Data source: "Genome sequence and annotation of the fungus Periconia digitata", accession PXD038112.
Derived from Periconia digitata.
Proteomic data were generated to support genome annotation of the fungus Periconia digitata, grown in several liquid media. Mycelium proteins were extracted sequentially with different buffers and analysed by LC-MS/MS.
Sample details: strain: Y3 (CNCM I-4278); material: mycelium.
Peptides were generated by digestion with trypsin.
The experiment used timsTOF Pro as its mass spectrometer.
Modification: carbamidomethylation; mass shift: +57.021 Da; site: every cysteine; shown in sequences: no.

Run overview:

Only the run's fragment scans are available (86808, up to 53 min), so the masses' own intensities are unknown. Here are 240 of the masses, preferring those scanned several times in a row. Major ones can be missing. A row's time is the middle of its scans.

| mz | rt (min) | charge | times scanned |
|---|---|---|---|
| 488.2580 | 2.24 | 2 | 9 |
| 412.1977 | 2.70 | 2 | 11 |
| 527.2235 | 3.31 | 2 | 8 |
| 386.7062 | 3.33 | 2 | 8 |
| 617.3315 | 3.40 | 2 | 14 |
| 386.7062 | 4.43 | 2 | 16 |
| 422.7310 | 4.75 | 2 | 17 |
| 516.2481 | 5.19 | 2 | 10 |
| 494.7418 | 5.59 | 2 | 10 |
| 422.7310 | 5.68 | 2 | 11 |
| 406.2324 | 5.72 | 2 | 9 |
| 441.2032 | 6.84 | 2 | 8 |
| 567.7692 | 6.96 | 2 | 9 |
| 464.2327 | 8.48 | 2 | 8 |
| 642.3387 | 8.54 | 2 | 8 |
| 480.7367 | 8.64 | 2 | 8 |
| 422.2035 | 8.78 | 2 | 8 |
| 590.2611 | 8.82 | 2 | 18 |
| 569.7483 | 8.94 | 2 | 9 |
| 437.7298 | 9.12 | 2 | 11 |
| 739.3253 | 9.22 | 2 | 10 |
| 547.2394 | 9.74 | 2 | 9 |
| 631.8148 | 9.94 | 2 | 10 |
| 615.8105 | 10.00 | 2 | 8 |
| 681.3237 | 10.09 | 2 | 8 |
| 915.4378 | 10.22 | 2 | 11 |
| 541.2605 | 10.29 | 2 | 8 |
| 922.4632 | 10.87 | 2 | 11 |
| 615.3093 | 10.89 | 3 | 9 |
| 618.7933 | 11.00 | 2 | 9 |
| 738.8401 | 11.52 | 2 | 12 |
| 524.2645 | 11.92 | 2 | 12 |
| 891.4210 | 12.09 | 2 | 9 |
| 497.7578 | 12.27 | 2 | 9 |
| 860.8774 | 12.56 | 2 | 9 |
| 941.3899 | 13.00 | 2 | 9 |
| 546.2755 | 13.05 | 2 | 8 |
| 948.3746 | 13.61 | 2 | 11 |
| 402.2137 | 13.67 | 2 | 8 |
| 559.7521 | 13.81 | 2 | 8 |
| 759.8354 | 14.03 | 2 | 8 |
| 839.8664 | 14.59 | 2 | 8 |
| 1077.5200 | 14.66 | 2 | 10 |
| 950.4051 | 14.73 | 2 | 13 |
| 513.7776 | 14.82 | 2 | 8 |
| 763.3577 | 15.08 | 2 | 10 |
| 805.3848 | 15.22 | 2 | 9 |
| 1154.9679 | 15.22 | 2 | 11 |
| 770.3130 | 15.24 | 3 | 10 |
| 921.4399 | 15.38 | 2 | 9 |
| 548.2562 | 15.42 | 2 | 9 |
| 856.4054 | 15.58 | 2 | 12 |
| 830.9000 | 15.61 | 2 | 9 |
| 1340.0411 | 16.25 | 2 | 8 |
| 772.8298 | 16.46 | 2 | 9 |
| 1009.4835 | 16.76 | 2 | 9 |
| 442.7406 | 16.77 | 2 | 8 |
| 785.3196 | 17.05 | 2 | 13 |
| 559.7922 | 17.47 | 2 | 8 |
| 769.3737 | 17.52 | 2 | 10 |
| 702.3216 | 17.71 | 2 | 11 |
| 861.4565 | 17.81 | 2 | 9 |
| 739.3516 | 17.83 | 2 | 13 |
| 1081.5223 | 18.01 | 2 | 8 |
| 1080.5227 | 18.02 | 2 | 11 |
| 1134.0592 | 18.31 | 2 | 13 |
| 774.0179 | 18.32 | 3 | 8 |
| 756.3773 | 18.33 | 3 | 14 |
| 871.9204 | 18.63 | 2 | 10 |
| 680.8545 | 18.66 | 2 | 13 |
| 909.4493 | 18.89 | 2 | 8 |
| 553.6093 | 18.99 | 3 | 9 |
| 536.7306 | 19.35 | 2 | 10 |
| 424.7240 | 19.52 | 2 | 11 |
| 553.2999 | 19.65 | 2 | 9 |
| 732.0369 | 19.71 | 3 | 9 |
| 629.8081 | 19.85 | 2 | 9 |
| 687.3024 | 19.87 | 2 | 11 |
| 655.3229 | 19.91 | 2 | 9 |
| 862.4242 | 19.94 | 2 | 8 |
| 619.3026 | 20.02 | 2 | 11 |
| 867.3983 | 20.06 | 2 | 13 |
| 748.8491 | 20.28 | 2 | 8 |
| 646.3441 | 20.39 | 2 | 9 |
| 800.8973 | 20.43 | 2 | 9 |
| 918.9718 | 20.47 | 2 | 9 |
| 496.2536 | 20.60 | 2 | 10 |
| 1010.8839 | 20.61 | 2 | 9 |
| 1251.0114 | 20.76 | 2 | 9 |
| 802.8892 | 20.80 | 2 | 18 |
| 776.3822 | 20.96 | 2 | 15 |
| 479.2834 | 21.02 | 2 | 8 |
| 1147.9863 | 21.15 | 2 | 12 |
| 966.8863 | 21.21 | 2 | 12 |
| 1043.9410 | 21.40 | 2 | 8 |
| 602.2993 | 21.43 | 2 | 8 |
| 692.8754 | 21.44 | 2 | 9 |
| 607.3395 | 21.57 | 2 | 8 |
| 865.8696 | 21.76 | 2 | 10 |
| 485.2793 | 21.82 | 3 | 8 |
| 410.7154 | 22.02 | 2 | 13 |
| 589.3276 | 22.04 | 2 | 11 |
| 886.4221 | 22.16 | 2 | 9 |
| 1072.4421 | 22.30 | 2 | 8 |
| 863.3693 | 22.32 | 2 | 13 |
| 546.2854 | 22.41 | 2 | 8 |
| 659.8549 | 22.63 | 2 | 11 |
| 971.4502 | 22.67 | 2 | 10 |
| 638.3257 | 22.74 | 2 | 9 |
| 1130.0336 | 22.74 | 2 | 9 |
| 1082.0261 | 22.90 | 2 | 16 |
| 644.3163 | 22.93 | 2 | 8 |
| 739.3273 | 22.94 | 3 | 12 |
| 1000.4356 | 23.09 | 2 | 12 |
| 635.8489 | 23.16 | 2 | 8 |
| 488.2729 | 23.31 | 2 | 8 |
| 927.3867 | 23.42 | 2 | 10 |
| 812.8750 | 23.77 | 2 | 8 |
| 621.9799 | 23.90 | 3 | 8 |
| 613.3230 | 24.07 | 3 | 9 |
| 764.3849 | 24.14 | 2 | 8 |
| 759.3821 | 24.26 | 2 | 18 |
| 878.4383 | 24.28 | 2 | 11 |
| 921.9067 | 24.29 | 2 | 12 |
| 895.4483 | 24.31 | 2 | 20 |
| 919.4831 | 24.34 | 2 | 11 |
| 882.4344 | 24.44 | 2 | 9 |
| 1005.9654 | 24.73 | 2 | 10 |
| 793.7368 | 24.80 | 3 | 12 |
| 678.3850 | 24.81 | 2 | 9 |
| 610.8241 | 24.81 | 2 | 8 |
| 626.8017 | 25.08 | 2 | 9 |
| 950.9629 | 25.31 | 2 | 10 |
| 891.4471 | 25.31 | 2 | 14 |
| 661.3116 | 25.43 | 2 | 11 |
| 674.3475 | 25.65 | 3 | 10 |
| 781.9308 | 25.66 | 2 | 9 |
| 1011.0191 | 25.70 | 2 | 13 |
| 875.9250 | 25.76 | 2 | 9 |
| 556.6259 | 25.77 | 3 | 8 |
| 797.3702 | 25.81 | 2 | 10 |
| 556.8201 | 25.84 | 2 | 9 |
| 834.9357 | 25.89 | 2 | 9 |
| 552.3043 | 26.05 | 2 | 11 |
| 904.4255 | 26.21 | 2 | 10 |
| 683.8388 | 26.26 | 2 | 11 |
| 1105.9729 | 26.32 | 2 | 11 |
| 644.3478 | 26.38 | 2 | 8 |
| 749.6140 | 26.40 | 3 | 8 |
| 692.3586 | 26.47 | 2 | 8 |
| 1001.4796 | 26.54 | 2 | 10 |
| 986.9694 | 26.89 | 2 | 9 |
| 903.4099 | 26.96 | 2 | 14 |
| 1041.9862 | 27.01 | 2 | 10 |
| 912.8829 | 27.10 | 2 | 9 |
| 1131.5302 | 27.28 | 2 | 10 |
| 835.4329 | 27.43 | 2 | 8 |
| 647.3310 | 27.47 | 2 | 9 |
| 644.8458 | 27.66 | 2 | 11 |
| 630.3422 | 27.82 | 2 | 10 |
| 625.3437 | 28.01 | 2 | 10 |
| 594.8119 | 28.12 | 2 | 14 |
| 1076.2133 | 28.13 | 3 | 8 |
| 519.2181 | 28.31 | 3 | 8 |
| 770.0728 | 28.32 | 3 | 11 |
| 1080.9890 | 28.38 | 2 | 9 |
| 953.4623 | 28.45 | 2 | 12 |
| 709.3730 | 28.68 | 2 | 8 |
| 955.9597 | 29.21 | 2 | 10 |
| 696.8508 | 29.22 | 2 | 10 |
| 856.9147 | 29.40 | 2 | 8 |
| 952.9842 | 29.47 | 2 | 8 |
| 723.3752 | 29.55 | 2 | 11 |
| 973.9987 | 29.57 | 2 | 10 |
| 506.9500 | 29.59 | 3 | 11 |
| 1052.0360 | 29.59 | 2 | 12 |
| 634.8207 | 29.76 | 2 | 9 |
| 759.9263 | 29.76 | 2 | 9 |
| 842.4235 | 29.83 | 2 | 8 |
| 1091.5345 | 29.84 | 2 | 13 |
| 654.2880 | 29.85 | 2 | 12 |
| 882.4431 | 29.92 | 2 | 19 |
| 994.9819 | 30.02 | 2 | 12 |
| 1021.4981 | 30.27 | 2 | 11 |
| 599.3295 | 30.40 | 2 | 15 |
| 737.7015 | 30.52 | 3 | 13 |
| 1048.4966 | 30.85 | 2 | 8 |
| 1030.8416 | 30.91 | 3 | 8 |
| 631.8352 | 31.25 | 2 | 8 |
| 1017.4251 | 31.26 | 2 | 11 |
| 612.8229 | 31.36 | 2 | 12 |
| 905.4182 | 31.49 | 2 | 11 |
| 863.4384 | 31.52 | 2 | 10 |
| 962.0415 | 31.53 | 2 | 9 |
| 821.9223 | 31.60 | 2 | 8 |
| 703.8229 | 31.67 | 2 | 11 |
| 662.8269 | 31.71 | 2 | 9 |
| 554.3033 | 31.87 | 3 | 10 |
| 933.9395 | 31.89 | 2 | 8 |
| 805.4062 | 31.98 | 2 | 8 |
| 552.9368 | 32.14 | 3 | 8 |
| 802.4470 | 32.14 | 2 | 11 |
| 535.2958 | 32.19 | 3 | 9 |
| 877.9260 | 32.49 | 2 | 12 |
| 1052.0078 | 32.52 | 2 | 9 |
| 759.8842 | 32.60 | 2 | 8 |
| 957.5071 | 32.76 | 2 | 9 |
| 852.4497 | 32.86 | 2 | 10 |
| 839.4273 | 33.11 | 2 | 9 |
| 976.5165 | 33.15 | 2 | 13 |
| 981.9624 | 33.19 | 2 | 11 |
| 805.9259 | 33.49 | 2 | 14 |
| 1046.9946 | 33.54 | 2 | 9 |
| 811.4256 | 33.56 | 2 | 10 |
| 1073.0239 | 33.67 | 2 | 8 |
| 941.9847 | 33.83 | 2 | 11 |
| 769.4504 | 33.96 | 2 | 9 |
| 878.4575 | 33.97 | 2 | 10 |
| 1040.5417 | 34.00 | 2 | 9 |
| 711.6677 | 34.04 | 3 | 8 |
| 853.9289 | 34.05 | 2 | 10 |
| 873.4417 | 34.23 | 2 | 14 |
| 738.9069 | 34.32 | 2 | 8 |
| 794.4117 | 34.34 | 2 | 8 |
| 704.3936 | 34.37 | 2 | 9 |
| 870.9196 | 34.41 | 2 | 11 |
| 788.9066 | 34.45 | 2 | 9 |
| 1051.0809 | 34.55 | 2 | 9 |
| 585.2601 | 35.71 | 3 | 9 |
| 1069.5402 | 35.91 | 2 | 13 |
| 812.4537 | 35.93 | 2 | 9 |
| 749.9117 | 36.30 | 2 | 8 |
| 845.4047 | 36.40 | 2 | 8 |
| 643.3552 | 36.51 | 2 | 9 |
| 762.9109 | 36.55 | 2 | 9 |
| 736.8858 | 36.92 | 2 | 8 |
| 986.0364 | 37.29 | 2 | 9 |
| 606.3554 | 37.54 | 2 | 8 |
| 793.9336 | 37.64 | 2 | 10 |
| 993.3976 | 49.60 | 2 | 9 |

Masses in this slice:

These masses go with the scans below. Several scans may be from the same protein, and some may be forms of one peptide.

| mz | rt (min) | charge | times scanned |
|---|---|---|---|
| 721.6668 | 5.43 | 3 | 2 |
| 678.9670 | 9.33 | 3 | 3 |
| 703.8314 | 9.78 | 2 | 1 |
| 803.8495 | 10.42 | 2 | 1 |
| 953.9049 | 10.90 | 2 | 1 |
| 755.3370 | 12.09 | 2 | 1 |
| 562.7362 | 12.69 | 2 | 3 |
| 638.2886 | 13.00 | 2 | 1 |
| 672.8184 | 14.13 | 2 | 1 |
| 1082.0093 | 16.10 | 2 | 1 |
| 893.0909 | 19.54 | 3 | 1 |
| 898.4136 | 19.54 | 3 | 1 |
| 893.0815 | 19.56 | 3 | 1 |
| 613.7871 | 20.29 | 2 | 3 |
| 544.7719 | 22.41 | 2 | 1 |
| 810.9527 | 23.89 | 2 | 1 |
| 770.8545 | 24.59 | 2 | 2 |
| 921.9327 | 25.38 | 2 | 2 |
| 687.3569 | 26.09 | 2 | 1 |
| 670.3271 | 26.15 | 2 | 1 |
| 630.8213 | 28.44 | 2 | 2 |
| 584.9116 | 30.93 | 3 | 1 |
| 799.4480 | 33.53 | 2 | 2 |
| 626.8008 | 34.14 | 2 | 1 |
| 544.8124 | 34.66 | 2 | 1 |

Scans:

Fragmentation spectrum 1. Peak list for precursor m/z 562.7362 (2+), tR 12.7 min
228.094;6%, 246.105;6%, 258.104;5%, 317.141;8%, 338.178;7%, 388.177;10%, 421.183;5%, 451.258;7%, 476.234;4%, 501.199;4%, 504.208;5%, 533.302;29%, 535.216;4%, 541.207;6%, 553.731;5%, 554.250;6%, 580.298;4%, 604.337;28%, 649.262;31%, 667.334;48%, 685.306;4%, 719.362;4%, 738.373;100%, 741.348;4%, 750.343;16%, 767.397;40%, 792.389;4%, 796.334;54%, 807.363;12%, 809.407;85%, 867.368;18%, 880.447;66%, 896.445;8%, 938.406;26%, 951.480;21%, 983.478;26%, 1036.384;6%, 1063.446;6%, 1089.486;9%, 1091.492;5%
Fragment assignments: 258.104 b3 | 421.183 y3 | 535.216 y4 | 553.731 parent-H2O²⁺ | 649.262 y5 | 796.334 y6 | 867.368 y7 | 938.406 y8
ID: GEAAFNNMDR [99%]
Another precursor seems to contribute: SSAAAASEIYR/2 at m/z 563.27, with 246.105 b3 | 317.141 b4 | 338.178 y2 | 388.177 b5 | 451.258 y3 | 667.334 y5 | 738.373 y6 | 809.407 y7 | 880.447 y8 | 951.480 y9

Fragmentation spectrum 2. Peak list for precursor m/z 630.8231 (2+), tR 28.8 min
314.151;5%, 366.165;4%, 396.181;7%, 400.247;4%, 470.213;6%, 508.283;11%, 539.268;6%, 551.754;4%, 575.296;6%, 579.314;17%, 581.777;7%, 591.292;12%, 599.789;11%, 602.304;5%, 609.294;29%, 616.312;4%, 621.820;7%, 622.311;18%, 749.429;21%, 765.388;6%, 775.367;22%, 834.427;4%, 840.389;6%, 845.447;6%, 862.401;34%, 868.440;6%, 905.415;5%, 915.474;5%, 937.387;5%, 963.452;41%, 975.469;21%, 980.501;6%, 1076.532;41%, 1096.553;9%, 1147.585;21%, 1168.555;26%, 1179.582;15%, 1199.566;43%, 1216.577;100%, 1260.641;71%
Fragment assignments: 621.820 parent-H2O²⁺ | 622.311 parent-NH3²⁺ | 775.367 y6 | 862.401 y7 | 963.452 y8 | 1076.532 y9 | 1147.585 y10
ID: IALTSGEWEVR [90%]

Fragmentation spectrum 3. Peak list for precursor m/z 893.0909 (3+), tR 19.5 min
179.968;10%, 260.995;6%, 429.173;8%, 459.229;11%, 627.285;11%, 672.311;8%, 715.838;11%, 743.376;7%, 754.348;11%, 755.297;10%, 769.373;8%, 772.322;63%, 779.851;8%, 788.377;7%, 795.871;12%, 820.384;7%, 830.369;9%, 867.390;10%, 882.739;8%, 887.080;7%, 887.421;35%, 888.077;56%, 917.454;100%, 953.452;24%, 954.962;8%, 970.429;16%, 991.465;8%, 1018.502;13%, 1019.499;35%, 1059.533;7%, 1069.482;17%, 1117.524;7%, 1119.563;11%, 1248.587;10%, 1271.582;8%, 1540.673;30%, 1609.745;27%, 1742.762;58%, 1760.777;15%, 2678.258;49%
Fragment assignments: 459.229 y9²⁺ | 754.348 y15²⁺ | 755.297 b7-NH3 | 772.322 b7 | 795.871 y16-H2O²⁺ | 820.384 y8 | 887.080 parent-H2O³⁺ | 887.421 parent-NH3³⁺ | 917.454 y9 | 953.452 y19²⁺ | 970.429 b9 | 1018.502 y10 | 1069.482 b10 | 1117.524 y22²⁺ | 1119.563 y11 | 1248.587 y12 | 1271.582 b12 | 1540.673 b15-H2O | 1742.762 b17-H2O | 1760.777 b17
ID: PMTNAEQPTVTTGTETTPADTTSTPK [90%]

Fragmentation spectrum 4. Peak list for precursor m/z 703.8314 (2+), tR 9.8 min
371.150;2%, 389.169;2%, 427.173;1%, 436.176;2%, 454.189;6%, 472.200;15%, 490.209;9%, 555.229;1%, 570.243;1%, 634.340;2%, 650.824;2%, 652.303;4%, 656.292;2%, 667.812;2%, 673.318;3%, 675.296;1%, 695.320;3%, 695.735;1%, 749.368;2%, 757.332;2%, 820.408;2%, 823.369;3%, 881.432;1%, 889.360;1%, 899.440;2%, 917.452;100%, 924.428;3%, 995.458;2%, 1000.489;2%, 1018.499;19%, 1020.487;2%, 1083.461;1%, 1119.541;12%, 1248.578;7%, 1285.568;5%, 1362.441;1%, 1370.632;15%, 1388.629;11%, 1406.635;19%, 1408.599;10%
Compared with scan 3, this peptide measures about 1270.60 Da lighter. The peaks in common include that scan's y9, y10, y11 and y12.
Fragment assignments: 371.150 b4-H2O | 389.169 b4 | 472.200 b5-H2O | 490.209 b5 | 634.340 y6 | 695.320 parent-NH3²⁺ | 749.368 y7 | 820.408 y8 | 899.440 y9-H2O | 917.452 y9 | 1000.489 y10-H2O | 1018.499 y10 | 1119.541 y11 | 1248.578 y12
ID: GTETTPADTTSTPK [99%]

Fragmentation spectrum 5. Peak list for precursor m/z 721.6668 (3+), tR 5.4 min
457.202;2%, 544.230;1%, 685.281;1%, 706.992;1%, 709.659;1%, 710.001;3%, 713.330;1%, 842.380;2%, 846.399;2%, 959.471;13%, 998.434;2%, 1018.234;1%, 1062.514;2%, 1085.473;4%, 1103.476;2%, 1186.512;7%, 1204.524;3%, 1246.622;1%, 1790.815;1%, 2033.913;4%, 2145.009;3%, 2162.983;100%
Fragment assignments: 842.380 b8 | 959.471 y9 | 998.434 b10-H2O | 1085.473 b11-H2O | 1103.476 b11 | 1186.512 b12-H2O | 1204.524 b12 | 1790.815 y18 | 2162.983 parent
ID: KEDTPAAESSSTPESANADKK [60%]; other [40%]

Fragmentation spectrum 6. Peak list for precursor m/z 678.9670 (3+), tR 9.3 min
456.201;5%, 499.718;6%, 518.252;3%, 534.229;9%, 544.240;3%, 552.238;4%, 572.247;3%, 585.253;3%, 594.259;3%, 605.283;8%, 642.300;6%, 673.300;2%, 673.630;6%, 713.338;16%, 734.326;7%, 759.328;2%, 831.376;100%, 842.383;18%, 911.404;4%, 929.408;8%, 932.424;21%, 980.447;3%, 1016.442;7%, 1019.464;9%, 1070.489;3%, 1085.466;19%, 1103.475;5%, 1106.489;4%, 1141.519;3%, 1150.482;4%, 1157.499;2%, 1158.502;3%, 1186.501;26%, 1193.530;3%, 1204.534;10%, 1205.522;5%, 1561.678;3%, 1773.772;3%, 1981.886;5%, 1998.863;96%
Fragment assignments: 456.201 b4-H2O | 499.718 b10-H2O²⁺ | 518.252 y5 | 552.238 b11²⁺ | 594.259 b12-NH3²⁺ | 605.283 y6 | 642.300 b6 | 673.300 parent-NH3³⁺ | 713.338 b7 | 734.326 y7 | 759.328 b15²⁺ | 831.376 y8 | 842.383 b8 | 911.404 b9-H2O | 929.408 b9 | 932.424 y9 | 1016.442 b10 | 1019.464 y10 | 1085.466 b11-H2O | 1103.475 b11 | 1106.489 y11 | 1186.501 b12-H2O | 1193.530 y12 | 1204.534 b12 | 1561.678 y16 | 1773.772 b18
ID: KEDTPAAESSSTPESANADK [99%]

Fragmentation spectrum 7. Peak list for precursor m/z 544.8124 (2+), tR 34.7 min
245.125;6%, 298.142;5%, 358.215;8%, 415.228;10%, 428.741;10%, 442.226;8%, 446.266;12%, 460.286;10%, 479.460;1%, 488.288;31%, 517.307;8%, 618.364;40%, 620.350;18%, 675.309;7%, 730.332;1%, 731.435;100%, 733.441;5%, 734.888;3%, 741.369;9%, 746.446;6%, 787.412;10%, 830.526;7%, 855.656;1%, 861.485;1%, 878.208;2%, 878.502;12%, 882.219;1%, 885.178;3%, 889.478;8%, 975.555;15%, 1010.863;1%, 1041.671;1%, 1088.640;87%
Fragment assignments: 245.125 y2-NH3 | 358.215 b3 | 446.266 y4 | 488.288 y9²⁺ | 517.307 y5 | 618.364 y6 | 731.435 y7 | 861.485 y8-NH3 | 878.502 y8 | 975.555 y9 | 1088.640 parent
ID: IPFLTAIASR [90%]

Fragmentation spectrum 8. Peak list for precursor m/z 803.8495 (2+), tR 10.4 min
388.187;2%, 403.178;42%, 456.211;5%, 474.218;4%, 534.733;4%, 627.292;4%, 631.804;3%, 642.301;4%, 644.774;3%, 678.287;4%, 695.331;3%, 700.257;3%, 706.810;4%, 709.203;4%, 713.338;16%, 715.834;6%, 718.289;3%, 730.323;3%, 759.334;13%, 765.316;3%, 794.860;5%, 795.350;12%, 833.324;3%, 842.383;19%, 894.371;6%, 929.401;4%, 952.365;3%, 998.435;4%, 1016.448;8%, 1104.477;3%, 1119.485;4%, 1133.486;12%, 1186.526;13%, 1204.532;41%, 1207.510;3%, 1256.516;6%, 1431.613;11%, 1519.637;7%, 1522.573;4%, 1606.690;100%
Against scan 6, the neutral mass is about 428.19 Da lighter. The peaks in common include that scan's b6, b7, b8, b9, b10, b12 and b15²⁺. Moved by the same mass: that scan's y8 to 403.178 (y4 here), y11 to 678.287 (y7 here), y16 to 1133.486 (y12 here).
Fragment assignments: 403.178 y4 | 456.211 b4-H2O | 474.218 b4 | 642.301 b6 | 678.287 y7 | 695.331 b7-H2O | 706.810 b14-H2O²⁺ | 713.338 b7 | 759.334 b15²⁺ | 765.316 y8 | 794.860 parent-H2O²⁺ | 795.350 parent-NH3²⁺ | 842.383 b8 | 894.371 y9 | 929.401 b9 | 998.435 b10-H2O | 1016.448 b10 | 1133.486 y12 | 1186.526 b12-H2O | 1204.532 b12 | 1606.690 parent
ID: KEDTPAAESSSTPESA [99%]

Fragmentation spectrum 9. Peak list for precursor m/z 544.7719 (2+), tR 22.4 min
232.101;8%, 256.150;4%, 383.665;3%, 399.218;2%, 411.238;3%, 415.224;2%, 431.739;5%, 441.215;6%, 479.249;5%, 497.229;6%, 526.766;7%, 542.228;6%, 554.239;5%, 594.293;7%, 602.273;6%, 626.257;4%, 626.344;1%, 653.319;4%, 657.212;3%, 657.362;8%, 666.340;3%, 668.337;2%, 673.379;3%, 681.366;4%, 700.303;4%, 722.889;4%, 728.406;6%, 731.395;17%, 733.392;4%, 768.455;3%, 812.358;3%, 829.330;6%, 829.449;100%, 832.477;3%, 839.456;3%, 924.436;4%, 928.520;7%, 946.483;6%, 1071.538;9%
Fragment assignments: 415.224 y7²⁺ | 626.257 b6-NH3 | 657.362 y5 | 728.406 y6 | 829.449 y7 | 924.436 b8-H2O | 928.520 y8
ID: CVTANPWIK [65%]; other [35%]

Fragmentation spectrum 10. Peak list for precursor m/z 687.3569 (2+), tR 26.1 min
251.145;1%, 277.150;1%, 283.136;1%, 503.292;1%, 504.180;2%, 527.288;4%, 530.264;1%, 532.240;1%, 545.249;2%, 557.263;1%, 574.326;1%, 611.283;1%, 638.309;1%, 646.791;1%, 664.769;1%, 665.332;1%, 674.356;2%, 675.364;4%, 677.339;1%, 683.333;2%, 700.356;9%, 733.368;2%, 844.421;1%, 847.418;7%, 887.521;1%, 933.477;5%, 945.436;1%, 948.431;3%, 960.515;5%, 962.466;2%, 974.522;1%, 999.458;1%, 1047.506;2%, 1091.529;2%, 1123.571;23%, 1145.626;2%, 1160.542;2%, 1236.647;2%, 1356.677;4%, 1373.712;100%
Fragment assignments: 251.145 b2 | 527.288 b4 | 674.356 b5 | 683.333 y7-NH3 | 700.356 y7 | 847.418 y8 | 960.515 y9 | 1123.571 y10 | 1236.647 y11 | 1373.712 parent
ID: HIYLFPVNGGEK [90%]

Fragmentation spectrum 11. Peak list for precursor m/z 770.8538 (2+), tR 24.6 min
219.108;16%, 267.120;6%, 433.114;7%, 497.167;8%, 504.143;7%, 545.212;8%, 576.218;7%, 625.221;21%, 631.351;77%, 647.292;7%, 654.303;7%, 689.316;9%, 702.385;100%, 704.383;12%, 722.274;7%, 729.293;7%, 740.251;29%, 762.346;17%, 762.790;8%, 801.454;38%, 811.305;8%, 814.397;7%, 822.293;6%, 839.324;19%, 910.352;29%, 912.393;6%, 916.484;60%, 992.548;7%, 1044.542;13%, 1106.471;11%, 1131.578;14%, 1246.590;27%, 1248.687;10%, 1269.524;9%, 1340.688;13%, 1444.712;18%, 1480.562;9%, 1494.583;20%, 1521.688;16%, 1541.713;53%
Fragment assignments: 267.120 a2 | 497.167 b4 | 625.221 b5 | 631.351 y5 | 689.316 y12²⁺ | 702.385 y6 | 740.251 b6 | 762.346 parent-NH3²⁺ | 801.454 y7 | 822.293 b7-NH3 | 839.324 b7 | 910.352 b8 | 916.484 y8 | 1044.542 y9 | 1106.471 b10 | 1131.578 y10 | 1246.590 y11 | 1269.524 b11
ID: YMDSQDVAPVYPR [99%]

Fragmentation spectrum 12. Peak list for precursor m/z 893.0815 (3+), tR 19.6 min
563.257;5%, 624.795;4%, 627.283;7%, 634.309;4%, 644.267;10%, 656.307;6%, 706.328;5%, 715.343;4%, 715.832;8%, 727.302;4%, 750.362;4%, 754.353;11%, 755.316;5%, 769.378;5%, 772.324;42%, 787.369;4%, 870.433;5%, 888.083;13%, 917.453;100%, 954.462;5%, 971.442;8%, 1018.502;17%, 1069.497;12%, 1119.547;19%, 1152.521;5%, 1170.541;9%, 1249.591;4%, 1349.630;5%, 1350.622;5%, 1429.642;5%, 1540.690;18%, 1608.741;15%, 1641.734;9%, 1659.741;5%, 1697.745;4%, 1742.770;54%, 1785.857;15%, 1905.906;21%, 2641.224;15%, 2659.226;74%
Same precursor as scan 3 and at about the same time. Shared peaks include that scan's b7, b10, y9, y10, y11 and y15²⁺.
Fragment assignments: 624.795 y12²⁺ | 644.267 b6 | 754.353 y15²⁺ | 772.324 b7 | 917.453 y9 | 1018.502 y10 | 1069.497 b10 | 1119.547 y11 | 1152.521 b11-H2O | 1170.541 b11 | 1349.630 y13 | 1350.622 y13 iso1 | 1429.642 b14 | 1540.690 b15-H2O | 1608.741 y16 | 1641.734 b16-H2O | 1659.741 b16 | 1742.770 b17-H2O | 1905.906 y19
ID: PMTNAEQPTVTTGTETTPADTTSTPK [90%]

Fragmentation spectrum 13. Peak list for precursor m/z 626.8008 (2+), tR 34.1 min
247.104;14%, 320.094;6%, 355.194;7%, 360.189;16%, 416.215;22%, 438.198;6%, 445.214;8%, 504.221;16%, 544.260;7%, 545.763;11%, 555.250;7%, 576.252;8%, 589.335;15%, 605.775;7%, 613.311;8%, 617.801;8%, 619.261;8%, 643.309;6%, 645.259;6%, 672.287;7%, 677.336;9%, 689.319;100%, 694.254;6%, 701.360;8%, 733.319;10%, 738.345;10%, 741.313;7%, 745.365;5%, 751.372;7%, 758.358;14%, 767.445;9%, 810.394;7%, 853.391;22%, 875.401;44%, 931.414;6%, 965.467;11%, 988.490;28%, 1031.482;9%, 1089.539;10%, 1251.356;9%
Fragment assignments: 247.104 b2-H2O | 360.189 b3-H2O | 416.215 y4 | 438.198 y7²⁺ | 617.801 parent-H2O²⁺ | 672.287 y6-NH3 | 689.319 y6 | 875.401 y7 | 988.490 y8 | 1031.482 b8-H2O | 1089.539 y9
ID: YTLWWSPDGK [99%]

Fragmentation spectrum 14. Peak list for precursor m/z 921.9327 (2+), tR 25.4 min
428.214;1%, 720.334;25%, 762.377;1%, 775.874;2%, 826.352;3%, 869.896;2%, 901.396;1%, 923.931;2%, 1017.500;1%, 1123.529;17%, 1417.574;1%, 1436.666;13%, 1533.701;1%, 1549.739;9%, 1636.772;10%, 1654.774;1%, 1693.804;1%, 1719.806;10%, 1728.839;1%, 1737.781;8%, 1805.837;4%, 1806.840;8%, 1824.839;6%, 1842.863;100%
Fragment assignments: none made
ID: no confident match

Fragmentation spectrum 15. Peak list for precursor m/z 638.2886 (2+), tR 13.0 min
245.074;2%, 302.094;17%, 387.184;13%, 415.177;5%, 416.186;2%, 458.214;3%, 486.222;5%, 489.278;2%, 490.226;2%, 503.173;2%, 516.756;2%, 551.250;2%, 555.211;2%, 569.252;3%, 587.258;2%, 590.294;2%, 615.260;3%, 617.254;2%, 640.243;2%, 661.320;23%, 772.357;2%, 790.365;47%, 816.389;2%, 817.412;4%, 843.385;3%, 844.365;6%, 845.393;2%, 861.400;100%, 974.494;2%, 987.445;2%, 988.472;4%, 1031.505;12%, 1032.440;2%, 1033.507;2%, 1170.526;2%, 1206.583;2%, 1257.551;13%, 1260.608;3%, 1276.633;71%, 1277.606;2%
Fragment assignments: 245.074 b2 | 302.094 b3 | 387.184 a4 | 415.177 b4 | 486.222 b5 | 489.278 y5 | 615.260 b6 | 661.320 y7 | 772.357 y8-H2O | 790.365 y8 | 843.385 y9-H2O | 844.365 y9-NH3 | 861.400 y9 | 974.494 y10 | 1031.505 y11
ID: DEGIAEGDTAAAR [99%]

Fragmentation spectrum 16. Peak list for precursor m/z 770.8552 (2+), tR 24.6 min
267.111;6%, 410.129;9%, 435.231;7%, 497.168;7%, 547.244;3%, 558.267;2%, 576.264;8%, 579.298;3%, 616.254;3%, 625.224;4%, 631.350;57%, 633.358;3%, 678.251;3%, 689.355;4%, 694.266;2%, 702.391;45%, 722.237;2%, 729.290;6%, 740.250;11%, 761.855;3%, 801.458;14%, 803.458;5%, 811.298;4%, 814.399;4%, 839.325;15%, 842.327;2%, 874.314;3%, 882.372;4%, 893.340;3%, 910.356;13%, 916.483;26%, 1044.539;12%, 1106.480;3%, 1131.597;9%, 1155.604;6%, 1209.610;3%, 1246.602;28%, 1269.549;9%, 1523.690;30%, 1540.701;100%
Same precursor as scan 11 and at about the same time. Shared peaks include that scan's b10, b11, y5, y6, y7, y8, y9 and y11.
Fragment assignments: 267.111 a2 | 435.231 y3 | 497.168 b4 | 625.224 b5 | 631.350 y5 | 702.391 y6 | 722.237 b6-H2O | 740.250 b6 | 761.855 parent-H2O²⁺ | 801.458 y7 | 839.325 b7 | 893.340 b8-NH3 | 910.356 b8 | 916.483 y8 | 1044.539 y9 | 1106.480 b10 | 1246.602 y11 | 1269.549 b11 | 1540.701 parent
ID: YMDSQDVAPVYPR [99%]

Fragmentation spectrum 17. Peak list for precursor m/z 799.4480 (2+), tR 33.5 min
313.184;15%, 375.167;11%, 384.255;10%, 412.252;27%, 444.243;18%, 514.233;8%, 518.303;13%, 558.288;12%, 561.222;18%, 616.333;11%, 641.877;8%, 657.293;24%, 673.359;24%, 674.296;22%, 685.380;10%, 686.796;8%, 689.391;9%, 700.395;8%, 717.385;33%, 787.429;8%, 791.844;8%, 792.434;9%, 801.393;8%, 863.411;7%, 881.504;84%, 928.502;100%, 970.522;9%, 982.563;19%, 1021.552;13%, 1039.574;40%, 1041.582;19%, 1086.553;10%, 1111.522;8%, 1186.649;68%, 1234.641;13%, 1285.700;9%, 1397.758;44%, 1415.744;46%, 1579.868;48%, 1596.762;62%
Fragment assignments: 313.184 b3 | 384.255 a4 | 412.252 b4 | 444.243 y4 | 616.333 b6 | 685.380 y7 | 689.391 a7 | 717.385 b7 | 881.504 y9 | 970.522 b10 | 982.563 y10 | 1021.552 y11-H2O | 1039.574 y11 | 1041.582 b11 | 1186.649 y12 | 1285.700 y13
ID: AQLVFGTPVGALPEAK [99%]

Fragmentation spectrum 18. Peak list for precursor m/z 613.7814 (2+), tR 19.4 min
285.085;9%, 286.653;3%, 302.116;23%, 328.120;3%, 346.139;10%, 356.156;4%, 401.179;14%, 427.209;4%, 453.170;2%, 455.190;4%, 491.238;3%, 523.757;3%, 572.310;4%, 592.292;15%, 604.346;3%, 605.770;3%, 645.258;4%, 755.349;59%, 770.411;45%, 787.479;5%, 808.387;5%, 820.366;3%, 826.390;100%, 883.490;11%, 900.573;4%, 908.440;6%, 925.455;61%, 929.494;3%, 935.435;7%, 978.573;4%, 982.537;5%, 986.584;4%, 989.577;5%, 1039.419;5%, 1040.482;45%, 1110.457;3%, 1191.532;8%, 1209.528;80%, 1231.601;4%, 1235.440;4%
Fragment assignments: 302.116 b2 | 401.179 b3 | 491.238 y4 | 592.292 y5 | 755.349 y6 | 808.387 y7-H2O | 826.390 y7 | 908.440 y8-NH3 | 925.455 y8 | 1040.482 y9
ID: WDVAYTNTEK [99%]

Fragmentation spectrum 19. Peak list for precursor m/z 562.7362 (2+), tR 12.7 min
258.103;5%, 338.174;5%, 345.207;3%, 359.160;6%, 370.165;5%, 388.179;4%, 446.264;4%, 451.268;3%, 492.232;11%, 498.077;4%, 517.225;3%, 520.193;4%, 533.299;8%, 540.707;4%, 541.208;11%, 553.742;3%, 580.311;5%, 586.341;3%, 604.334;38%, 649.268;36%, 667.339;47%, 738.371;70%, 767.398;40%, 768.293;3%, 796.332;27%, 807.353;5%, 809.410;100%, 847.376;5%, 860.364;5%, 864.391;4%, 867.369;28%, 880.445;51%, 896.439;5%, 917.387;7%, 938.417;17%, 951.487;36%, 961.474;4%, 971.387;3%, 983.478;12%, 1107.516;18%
Same precursor as scan 1 and at about the same time. Recurring here: that scan's y5, y6, y7 and y8.
Fragment assignments: 517.225 y4-H2O | 553.742 parent-H2O²⁺ | 649.268 y5 | 796.332 y6 | 867.369 y7 | 938.417 y8
ID: GEAAFNNMDR [90%]
Another precursor seems to contribute: SSAAAASEIYR/2 at m/z 563.27, with 451.268 y3 | 580.311 y4 | 667.339 y5 | 809.410 y7 | 951.487 y9

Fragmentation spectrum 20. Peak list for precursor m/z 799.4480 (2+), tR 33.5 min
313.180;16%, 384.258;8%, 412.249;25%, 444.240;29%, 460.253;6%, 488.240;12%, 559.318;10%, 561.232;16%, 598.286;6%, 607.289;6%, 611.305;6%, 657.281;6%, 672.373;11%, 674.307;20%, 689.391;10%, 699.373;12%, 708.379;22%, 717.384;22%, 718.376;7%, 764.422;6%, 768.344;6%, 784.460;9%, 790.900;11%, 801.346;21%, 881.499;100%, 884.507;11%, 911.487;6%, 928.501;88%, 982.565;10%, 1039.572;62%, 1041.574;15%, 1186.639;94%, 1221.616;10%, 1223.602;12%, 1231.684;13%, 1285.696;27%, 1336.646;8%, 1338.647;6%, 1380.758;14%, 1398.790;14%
The same precursor as scan 17 and at about the same time. The peaks in common include that scan's b7, b11, y4, y9, y10, y11, y12 and y13.
Fragment assignments: 313.180 b3 | 384.258 a4 | 412.249 b4 | 444.240 y4 | 559.318 b5 | 689.391 a7 | 699.373 b7-H2O | 717.384 b7 | 784.460 y8 | 881.499 y9 | 982.565 y10 | 1039.572 y11 | 1041.574 b11 | 1186.639 y12 | 1285.696 y13 | 1380.758 b14 | 1398.790 y14
ID: AQLVFGTPVGALPEAK [99%]

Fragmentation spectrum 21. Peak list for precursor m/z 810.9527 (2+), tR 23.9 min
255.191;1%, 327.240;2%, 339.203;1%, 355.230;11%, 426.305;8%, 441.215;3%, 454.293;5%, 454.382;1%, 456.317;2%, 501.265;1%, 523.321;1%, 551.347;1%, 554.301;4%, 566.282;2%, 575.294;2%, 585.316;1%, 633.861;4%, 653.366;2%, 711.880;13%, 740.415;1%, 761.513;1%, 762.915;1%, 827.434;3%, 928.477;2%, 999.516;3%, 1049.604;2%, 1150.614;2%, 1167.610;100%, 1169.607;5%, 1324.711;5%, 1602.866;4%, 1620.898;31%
Fragment assignments: 355.230 b4 | 426.305 a5 | 441.215 y3 | 454.293 b5 | 551.347 b6 | 554.301 y4 | 575.294 y11-H2O²⁺ | 653.366 y5 | 711.880 y14²⁺ | 740.415 y6 | 827.434 y7 | 928.477 y8 | 999.516 y9 | 1049.604 b12-H2O | 1167.610 y11 | 1620.898 parent
ID: VVVGVPAATSSVIHER [99%]

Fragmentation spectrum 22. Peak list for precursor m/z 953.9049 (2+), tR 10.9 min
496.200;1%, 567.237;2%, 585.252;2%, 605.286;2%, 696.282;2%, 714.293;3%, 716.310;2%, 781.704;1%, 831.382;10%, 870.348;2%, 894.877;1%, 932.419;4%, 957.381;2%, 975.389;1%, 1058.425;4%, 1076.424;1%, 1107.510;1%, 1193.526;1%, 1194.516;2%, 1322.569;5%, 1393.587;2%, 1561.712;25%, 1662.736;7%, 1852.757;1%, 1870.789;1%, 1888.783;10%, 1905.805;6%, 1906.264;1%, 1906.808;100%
Relative to scan 6, this peptide measures about 128.08 Da lighter. The peaks in common include scan 6's y6, y8, y9, y12 and y16. Shifted by that mass: that scan's b7 to 585.252 (b6 here), b8 to 714.293 (b7 here), b11 to 975.389 (b10 here).
Fragment assignments: 496.200 b5-H2O | 567.237 b6-H2O | 585.252 b6 | 605.286 y6 | 696.282 b7-H2O | 714.293 b7 | 716.310 y7-H2O | 831.382 y8 | 870.348 b9-H2O | 932.419 y9 | 957.381 b10-H2O | 975.389 b10 | 1058.425 b11-H2O | 1076.424 b11 | 1193.526 y12 | 1322.569 y13 | 1393.587 y14 | 1561.712 y16 | 1662.736 y17 | 1906.808 parent
ID: EDTPAAESSSTPESANADK [90%]

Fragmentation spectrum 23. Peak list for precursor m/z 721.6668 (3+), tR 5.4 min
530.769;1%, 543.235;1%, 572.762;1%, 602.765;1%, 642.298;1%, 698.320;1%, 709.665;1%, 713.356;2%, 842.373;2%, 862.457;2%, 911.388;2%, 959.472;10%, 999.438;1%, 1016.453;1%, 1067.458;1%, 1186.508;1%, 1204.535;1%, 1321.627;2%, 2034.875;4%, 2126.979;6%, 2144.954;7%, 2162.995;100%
Compared with scan 6, the neutral mass is about 128.10 Da heavier. Recurring here: that scan's b6, b8, b10 and b12. Moved by the same mass: that scan's y8 to 959.472 (y9 here), y12 to 1321.627 (y13 here).
Fragment assignments: 530.769 y10²⁺ | 543.235 b11-H2O²⁺ | 602.765 b12²⁺ | 642.298 b6 | 713.356 b7 | 842.373 b8 | 959.472 y9 | 999.438 b10-NH3 | 1016.453 b10 | 1186.508 b12-H2O | 1204.535 b12 | 1321.627 y13 | 2034.875 y20 | 2162.995 parent
ID: KEDTPAAESSSTPESANADKK [90%]

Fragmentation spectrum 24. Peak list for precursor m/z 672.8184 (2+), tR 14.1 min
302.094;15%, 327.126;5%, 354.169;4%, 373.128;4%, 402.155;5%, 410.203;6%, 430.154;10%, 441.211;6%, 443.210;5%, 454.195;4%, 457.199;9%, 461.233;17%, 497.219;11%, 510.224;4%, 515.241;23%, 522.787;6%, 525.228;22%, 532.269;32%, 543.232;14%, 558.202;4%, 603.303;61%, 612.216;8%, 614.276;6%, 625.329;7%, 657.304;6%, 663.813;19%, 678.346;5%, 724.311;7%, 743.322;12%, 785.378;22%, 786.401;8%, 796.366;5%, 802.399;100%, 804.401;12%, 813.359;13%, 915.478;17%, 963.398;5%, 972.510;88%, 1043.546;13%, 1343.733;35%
Fragment assignments: 302.094 b3 | 373.128 b4 | 402.155 a5 | 430.154 b5 | 461.233 y5 | 515.241 y6-NH3 | 525.228 b6-H2O | 532.269 y6 | 543.232 b6 | 603.303 y7 | 657.304 y8-NH3 | 663.813 parent-H2O²⁺ | 724.311 b8-H2O | 785.378 y9-NH3 | 802.399 y9 | 813.359 b9 | 915.478 y10 | 972.510 y11 | 1043.546 y12
ID: GDEAGIQAAAGDAAK [99%]

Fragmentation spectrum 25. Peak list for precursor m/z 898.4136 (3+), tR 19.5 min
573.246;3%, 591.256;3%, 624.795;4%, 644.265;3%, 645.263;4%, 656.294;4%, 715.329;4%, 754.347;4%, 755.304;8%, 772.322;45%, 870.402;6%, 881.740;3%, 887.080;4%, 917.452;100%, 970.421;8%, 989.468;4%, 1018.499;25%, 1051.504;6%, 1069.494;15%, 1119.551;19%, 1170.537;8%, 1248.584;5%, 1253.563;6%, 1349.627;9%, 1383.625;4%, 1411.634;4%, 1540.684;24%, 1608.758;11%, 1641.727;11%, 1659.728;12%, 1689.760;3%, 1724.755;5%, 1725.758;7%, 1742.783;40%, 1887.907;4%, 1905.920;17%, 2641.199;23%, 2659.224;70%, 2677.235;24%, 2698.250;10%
Relative to scan 3, the neutral mass is about 15.97 Da heavier. Recurring here: scan 3's b7, y9, y10, y11, y12 and y15²⁺.
Fragment assignments: 573.246 int(PADTTS) | 624.795 y12²⁺ | 644.265 b6 | 754.347 y15²⁺ | 755.304 b7-NH3 | 772.322 b7 | 917.452 y9 | 1018.499 y10 | 1119.551 y11 | 1248.584 y12 | 1349.627 y13 | 1608.758 y16
ID: PMTNAEQP[Oxidation]TVTTGTETTPADTTSTPK [70%]; PM[Oxidation]TNAEQPTVTTGTETTPADTTSTPK [15%]
These differ only in where the modification sits.

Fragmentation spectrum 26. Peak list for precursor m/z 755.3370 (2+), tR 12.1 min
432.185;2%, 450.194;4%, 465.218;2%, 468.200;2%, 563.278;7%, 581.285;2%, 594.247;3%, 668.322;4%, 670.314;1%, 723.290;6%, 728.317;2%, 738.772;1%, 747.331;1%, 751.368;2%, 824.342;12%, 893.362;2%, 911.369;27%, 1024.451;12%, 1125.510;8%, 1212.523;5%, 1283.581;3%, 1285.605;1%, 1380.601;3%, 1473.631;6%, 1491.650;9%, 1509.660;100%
Fragment assignments: 465.218 y4 | 468.200 b5-H2O | 581.285 b6-H2O | 594.247 y5 | 668.322 b7-H2O | 723.290 y6 | 824.342 y7 | 893.362 y8-H2O | 911.369 y8 | 1024.451 y9 | 1125.510 y10 | 1212.523 y11 | 1283.581 y12 | 1380.601 y13 | 1509.660 parent
ID: EPASTLSTEESACK [99%]

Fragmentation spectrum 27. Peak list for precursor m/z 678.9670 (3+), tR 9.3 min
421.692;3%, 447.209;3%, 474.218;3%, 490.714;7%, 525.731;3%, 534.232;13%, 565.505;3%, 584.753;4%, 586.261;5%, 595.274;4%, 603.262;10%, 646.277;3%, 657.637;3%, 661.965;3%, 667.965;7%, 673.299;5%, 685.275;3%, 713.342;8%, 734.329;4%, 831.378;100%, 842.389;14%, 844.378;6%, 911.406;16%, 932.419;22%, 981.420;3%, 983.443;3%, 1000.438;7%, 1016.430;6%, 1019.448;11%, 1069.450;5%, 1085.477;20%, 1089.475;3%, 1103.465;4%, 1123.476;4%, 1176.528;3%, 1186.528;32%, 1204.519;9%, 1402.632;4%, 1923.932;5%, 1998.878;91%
Same precursor as scan 6 and at about the same time. The peaks in common include scan 6's b8, b10, b11, b12, y7, y8, y9 and y10.
Fragment assignments: 421.692 b8²⁺ | 447.209 y4 | 474.218 b4 | 673.299 parent-NH3³⁺ | 713.342 b7 | 734.329 y7 | 831.378 y8 | 842.389 b8 | 911.406 b9-H2O | 932.419 y9 | 1016.430 b10 | 1019.448 y10 | 1085.477 b11-H2O | 1089.475 y11-NH3 | 1103.465 b11 | 1176.528 a12 | 1186.528 b12-H2O | 1204.519 b12
ID: KEDTPAAESSSTPESANADK [90%]

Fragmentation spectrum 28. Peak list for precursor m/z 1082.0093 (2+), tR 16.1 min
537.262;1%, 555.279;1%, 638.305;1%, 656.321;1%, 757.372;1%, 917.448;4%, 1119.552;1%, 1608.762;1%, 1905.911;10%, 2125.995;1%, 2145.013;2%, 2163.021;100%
Relative to scan 12, this peptide measures about 514.22 Da lighter. The peaks in common include scan 12's y9, y11, y16 and y19. Moved by the same mass: scan 12's b10 to 555.279 (b5 here), b11 to 656.321 (b6 here).
Fragment assignments: 537.262 b5-H2O | 555.279 b5 | 638.305 b6-H2O | 656.321 b6 | 757.372 b7 | 917.448 y9 | 1119.552 y11 | 1608.762 y16 | 1905.911 y19 | 2163.021 parent
ID: EQPTVTTGTETTPADTTSTPK [90%]

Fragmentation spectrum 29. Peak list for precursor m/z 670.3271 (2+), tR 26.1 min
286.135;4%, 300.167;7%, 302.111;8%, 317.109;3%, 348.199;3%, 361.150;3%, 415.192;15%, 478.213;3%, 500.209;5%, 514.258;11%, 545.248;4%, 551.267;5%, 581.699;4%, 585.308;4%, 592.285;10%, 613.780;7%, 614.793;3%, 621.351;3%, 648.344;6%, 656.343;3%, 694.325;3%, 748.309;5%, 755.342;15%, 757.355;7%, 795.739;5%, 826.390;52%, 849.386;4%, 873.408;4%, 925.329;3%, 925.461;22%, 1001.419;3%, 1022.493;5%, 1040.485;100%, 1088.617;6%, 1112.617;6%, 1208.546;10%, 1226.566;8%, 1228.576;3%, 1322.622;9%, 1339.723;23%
Compared with scan 18, this peptide measures about 113.09 Da heavier. The peaks in common include scan 18's y5, y6, y7, y8 and y9. Shifted by that mass: that scan's b3 to 514.258 (b4 here).
Fragment assignments: 286.135 int(DVA) | 300.167 b2 | 302.111 int(WD) | 415.192 b3 | 514.258 b4 | 585.308 b5 | 592.285 y5 | 613.780 y10²⁺ | 755.342 y6 | 826.390 y7 | 925.461 y8 | 1022.493 y9-H2O | 1040.485 y9 | 1208.546 y10-H2O | 1226.566 y10
ID: LWDVAYTNTEK [99%]

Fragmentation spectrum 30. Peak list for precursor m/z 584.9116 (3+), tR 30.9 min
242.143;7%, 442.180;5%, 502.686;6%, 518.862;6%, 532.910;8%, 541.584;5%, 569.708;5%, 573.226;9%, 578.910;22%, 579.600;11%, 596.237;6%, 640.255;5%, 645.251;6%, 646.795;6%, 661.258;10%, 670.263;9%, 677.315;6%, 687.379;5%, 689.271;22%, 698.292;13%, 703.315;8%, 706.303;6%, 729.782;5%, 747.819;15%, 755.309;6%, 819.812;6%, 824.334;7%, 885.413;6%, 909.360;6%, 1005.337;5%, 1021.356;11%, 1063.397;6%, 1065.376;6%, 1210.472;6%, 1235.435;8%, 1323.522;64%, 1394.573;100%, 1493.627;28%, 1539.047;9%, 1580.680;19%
Fragment assignments: none made
ID: no reliable match

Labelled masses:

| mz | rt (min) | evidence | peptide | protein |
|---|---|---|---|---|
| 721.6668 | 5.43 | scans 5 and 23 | KEDTPAAESSSTPESANADKK | AMP-activated protein kinase glycogen-binding domain-containing protein (A0A9W4USU9) |
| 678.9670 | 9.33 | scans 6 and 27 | KEDTPAAESSSTPESANADK | AMP-activated protein kinase glycogen-binding domain-containing protein (A0A9W4USU9) |
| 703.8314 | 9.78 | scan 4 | GTETTPADTTSTPK | AMP-activated protein kinase glycogen-binding domain-containing protein (A0A9W4USU9) |
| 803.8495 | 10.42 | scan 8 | KEDTPAAESSSTPESA | AMP-activated protein kinase glycogen-binding domain-containing protein (A0A9W4USU9) |
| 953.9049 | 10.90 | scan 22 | EDTPAAESSSTPESANADK | AMP-activated protein kinase glycogen-binding domain-containing protein (A0A9W4USU9) |
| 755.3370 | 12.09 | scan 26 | EPASTLSTEESACK | UBR-type domain-containing protein (A0A9W4UH60) |
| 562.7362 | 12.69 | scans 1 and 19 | GEAAFNNMDR | UBR-type domain-containing protein (A0A9W4UH60) |
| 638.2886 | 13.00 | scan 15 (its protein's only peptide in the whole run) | DEGIAEGDTAAAR | Uncharacterized protein (A0A9W4US48) (rests on one peptide) |
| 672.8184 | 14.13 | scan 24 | GDEAGIQAAAGDAAK | UBR-type domain-containing protein (A0A9W4UH60) |
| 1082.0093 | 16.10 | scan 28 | EQPTVTTGTETTPADTTSTPK | AMP-activated protein kinase glycogen-binding domain-containing protein (A0A9W4USU9) |
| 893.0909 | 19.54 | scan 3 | PMTNAEQPTVTTGTETTPADTTSTPK | AMP-activated protein kinase glycogen-binding domain-containing protein (A0A9W4USU9) |
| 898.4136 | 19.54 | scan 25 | PMTNAEQP[Oxidation]TVTTGTETTPADTTSTPK (site uncertain) | AMP-activated protein kinase glycogen-binding domain-containing protein (A0A9W4USU9) |
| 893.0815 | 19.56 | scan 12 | PMTNAEQPTVTTGTETTPADTTSTPK | AMP-activated protein kinase glycogen-binding domain-containing protein (A0A9W4USU9) |
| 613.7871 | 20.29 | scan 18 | WDVAYTNTEK | Nitroreductase domain-containing protein (A0A9W4XK42) |
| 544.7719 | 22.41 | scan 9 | CVTANPWIK (uncertain) | UBR-type domain-containing protein (A0A9W4UH60), if the peptide is right |
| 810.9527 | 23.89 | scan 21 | VVVGVPAATSSVIHER | dipeptidyl-peptidase IV (A0A9W4XQD6) |
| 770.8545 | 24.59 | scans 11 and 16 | YMDSQDVAPVYPR | dipeptidyl-peptidase IV (A0A9W4XQD6) |
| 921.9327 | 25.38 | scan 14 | unknown | - |
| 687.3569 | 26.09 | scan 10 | HIYLFPVNGGEK | dipeptidyl-peptidase IV (A0A9W4XQD6) |
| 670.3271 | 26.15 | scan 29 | LWDVAYTNTEK | Nitroreductase domain-containing protein (A0A9W4XK42) |
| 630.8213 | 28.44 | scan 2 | IALTSGEWEVR | dipeptidyl-peptidase IV (A0A9W4XQD6) |
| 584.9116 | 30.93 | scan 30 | unknown | - |
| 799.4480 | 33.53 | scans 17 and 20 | AQLVFGTPVGALPEAK | Nitroreductase domain-containing protein (A0A9W4XK42) |
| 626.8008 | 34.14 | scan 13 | YTLWWSPDGK | dipeptidyl-peptidase IV (A0A9W4XQD6) |
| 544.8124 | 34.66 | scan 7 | IPFLTAIASR | Nitroreductase domain-containing protein (A0A9W4XK42) |

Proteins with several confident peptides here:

- Scans 1, 19, 24 and 26: 3 peptides of UBR-type domain-containing protein (PDIGIT_LOCUS8006, A0A9W4UH60). These scans cover residues 399-412, 487-496 and 541-555 of its 579 residues. Scan 9 may belong here too.
- Scans 2, 10, 11, 13, 16 and 21: 5 peptides of dipeptidyl-peptidase IV (PDIGIT_LOCUS1845, A0A9W4XQD6). These scans cover residues 205-214, 234-246, 317-332 and 377-399 of its 782 residues.
- Scans 3, 4, 6, 8, 12, 22, 23, 25, 27 and 28: 7 peptides of AMP-activated protein kinase glycogen-binding domain-containing protein (PDIGIT_LOCUS15635, A0A9W4USU9). These scans cover residues 782-828 of its 845 residues. Scan 5 may belong here too.
- Scans 7, 17, 18, 20 and 29: 4 peptides of Nitroreductase domain-containing protein (PDIGIT_LOCUS1077, A0A9W4XK42). These scans cover residues 5-14, 64-74 and 173-188 of its 202 residues.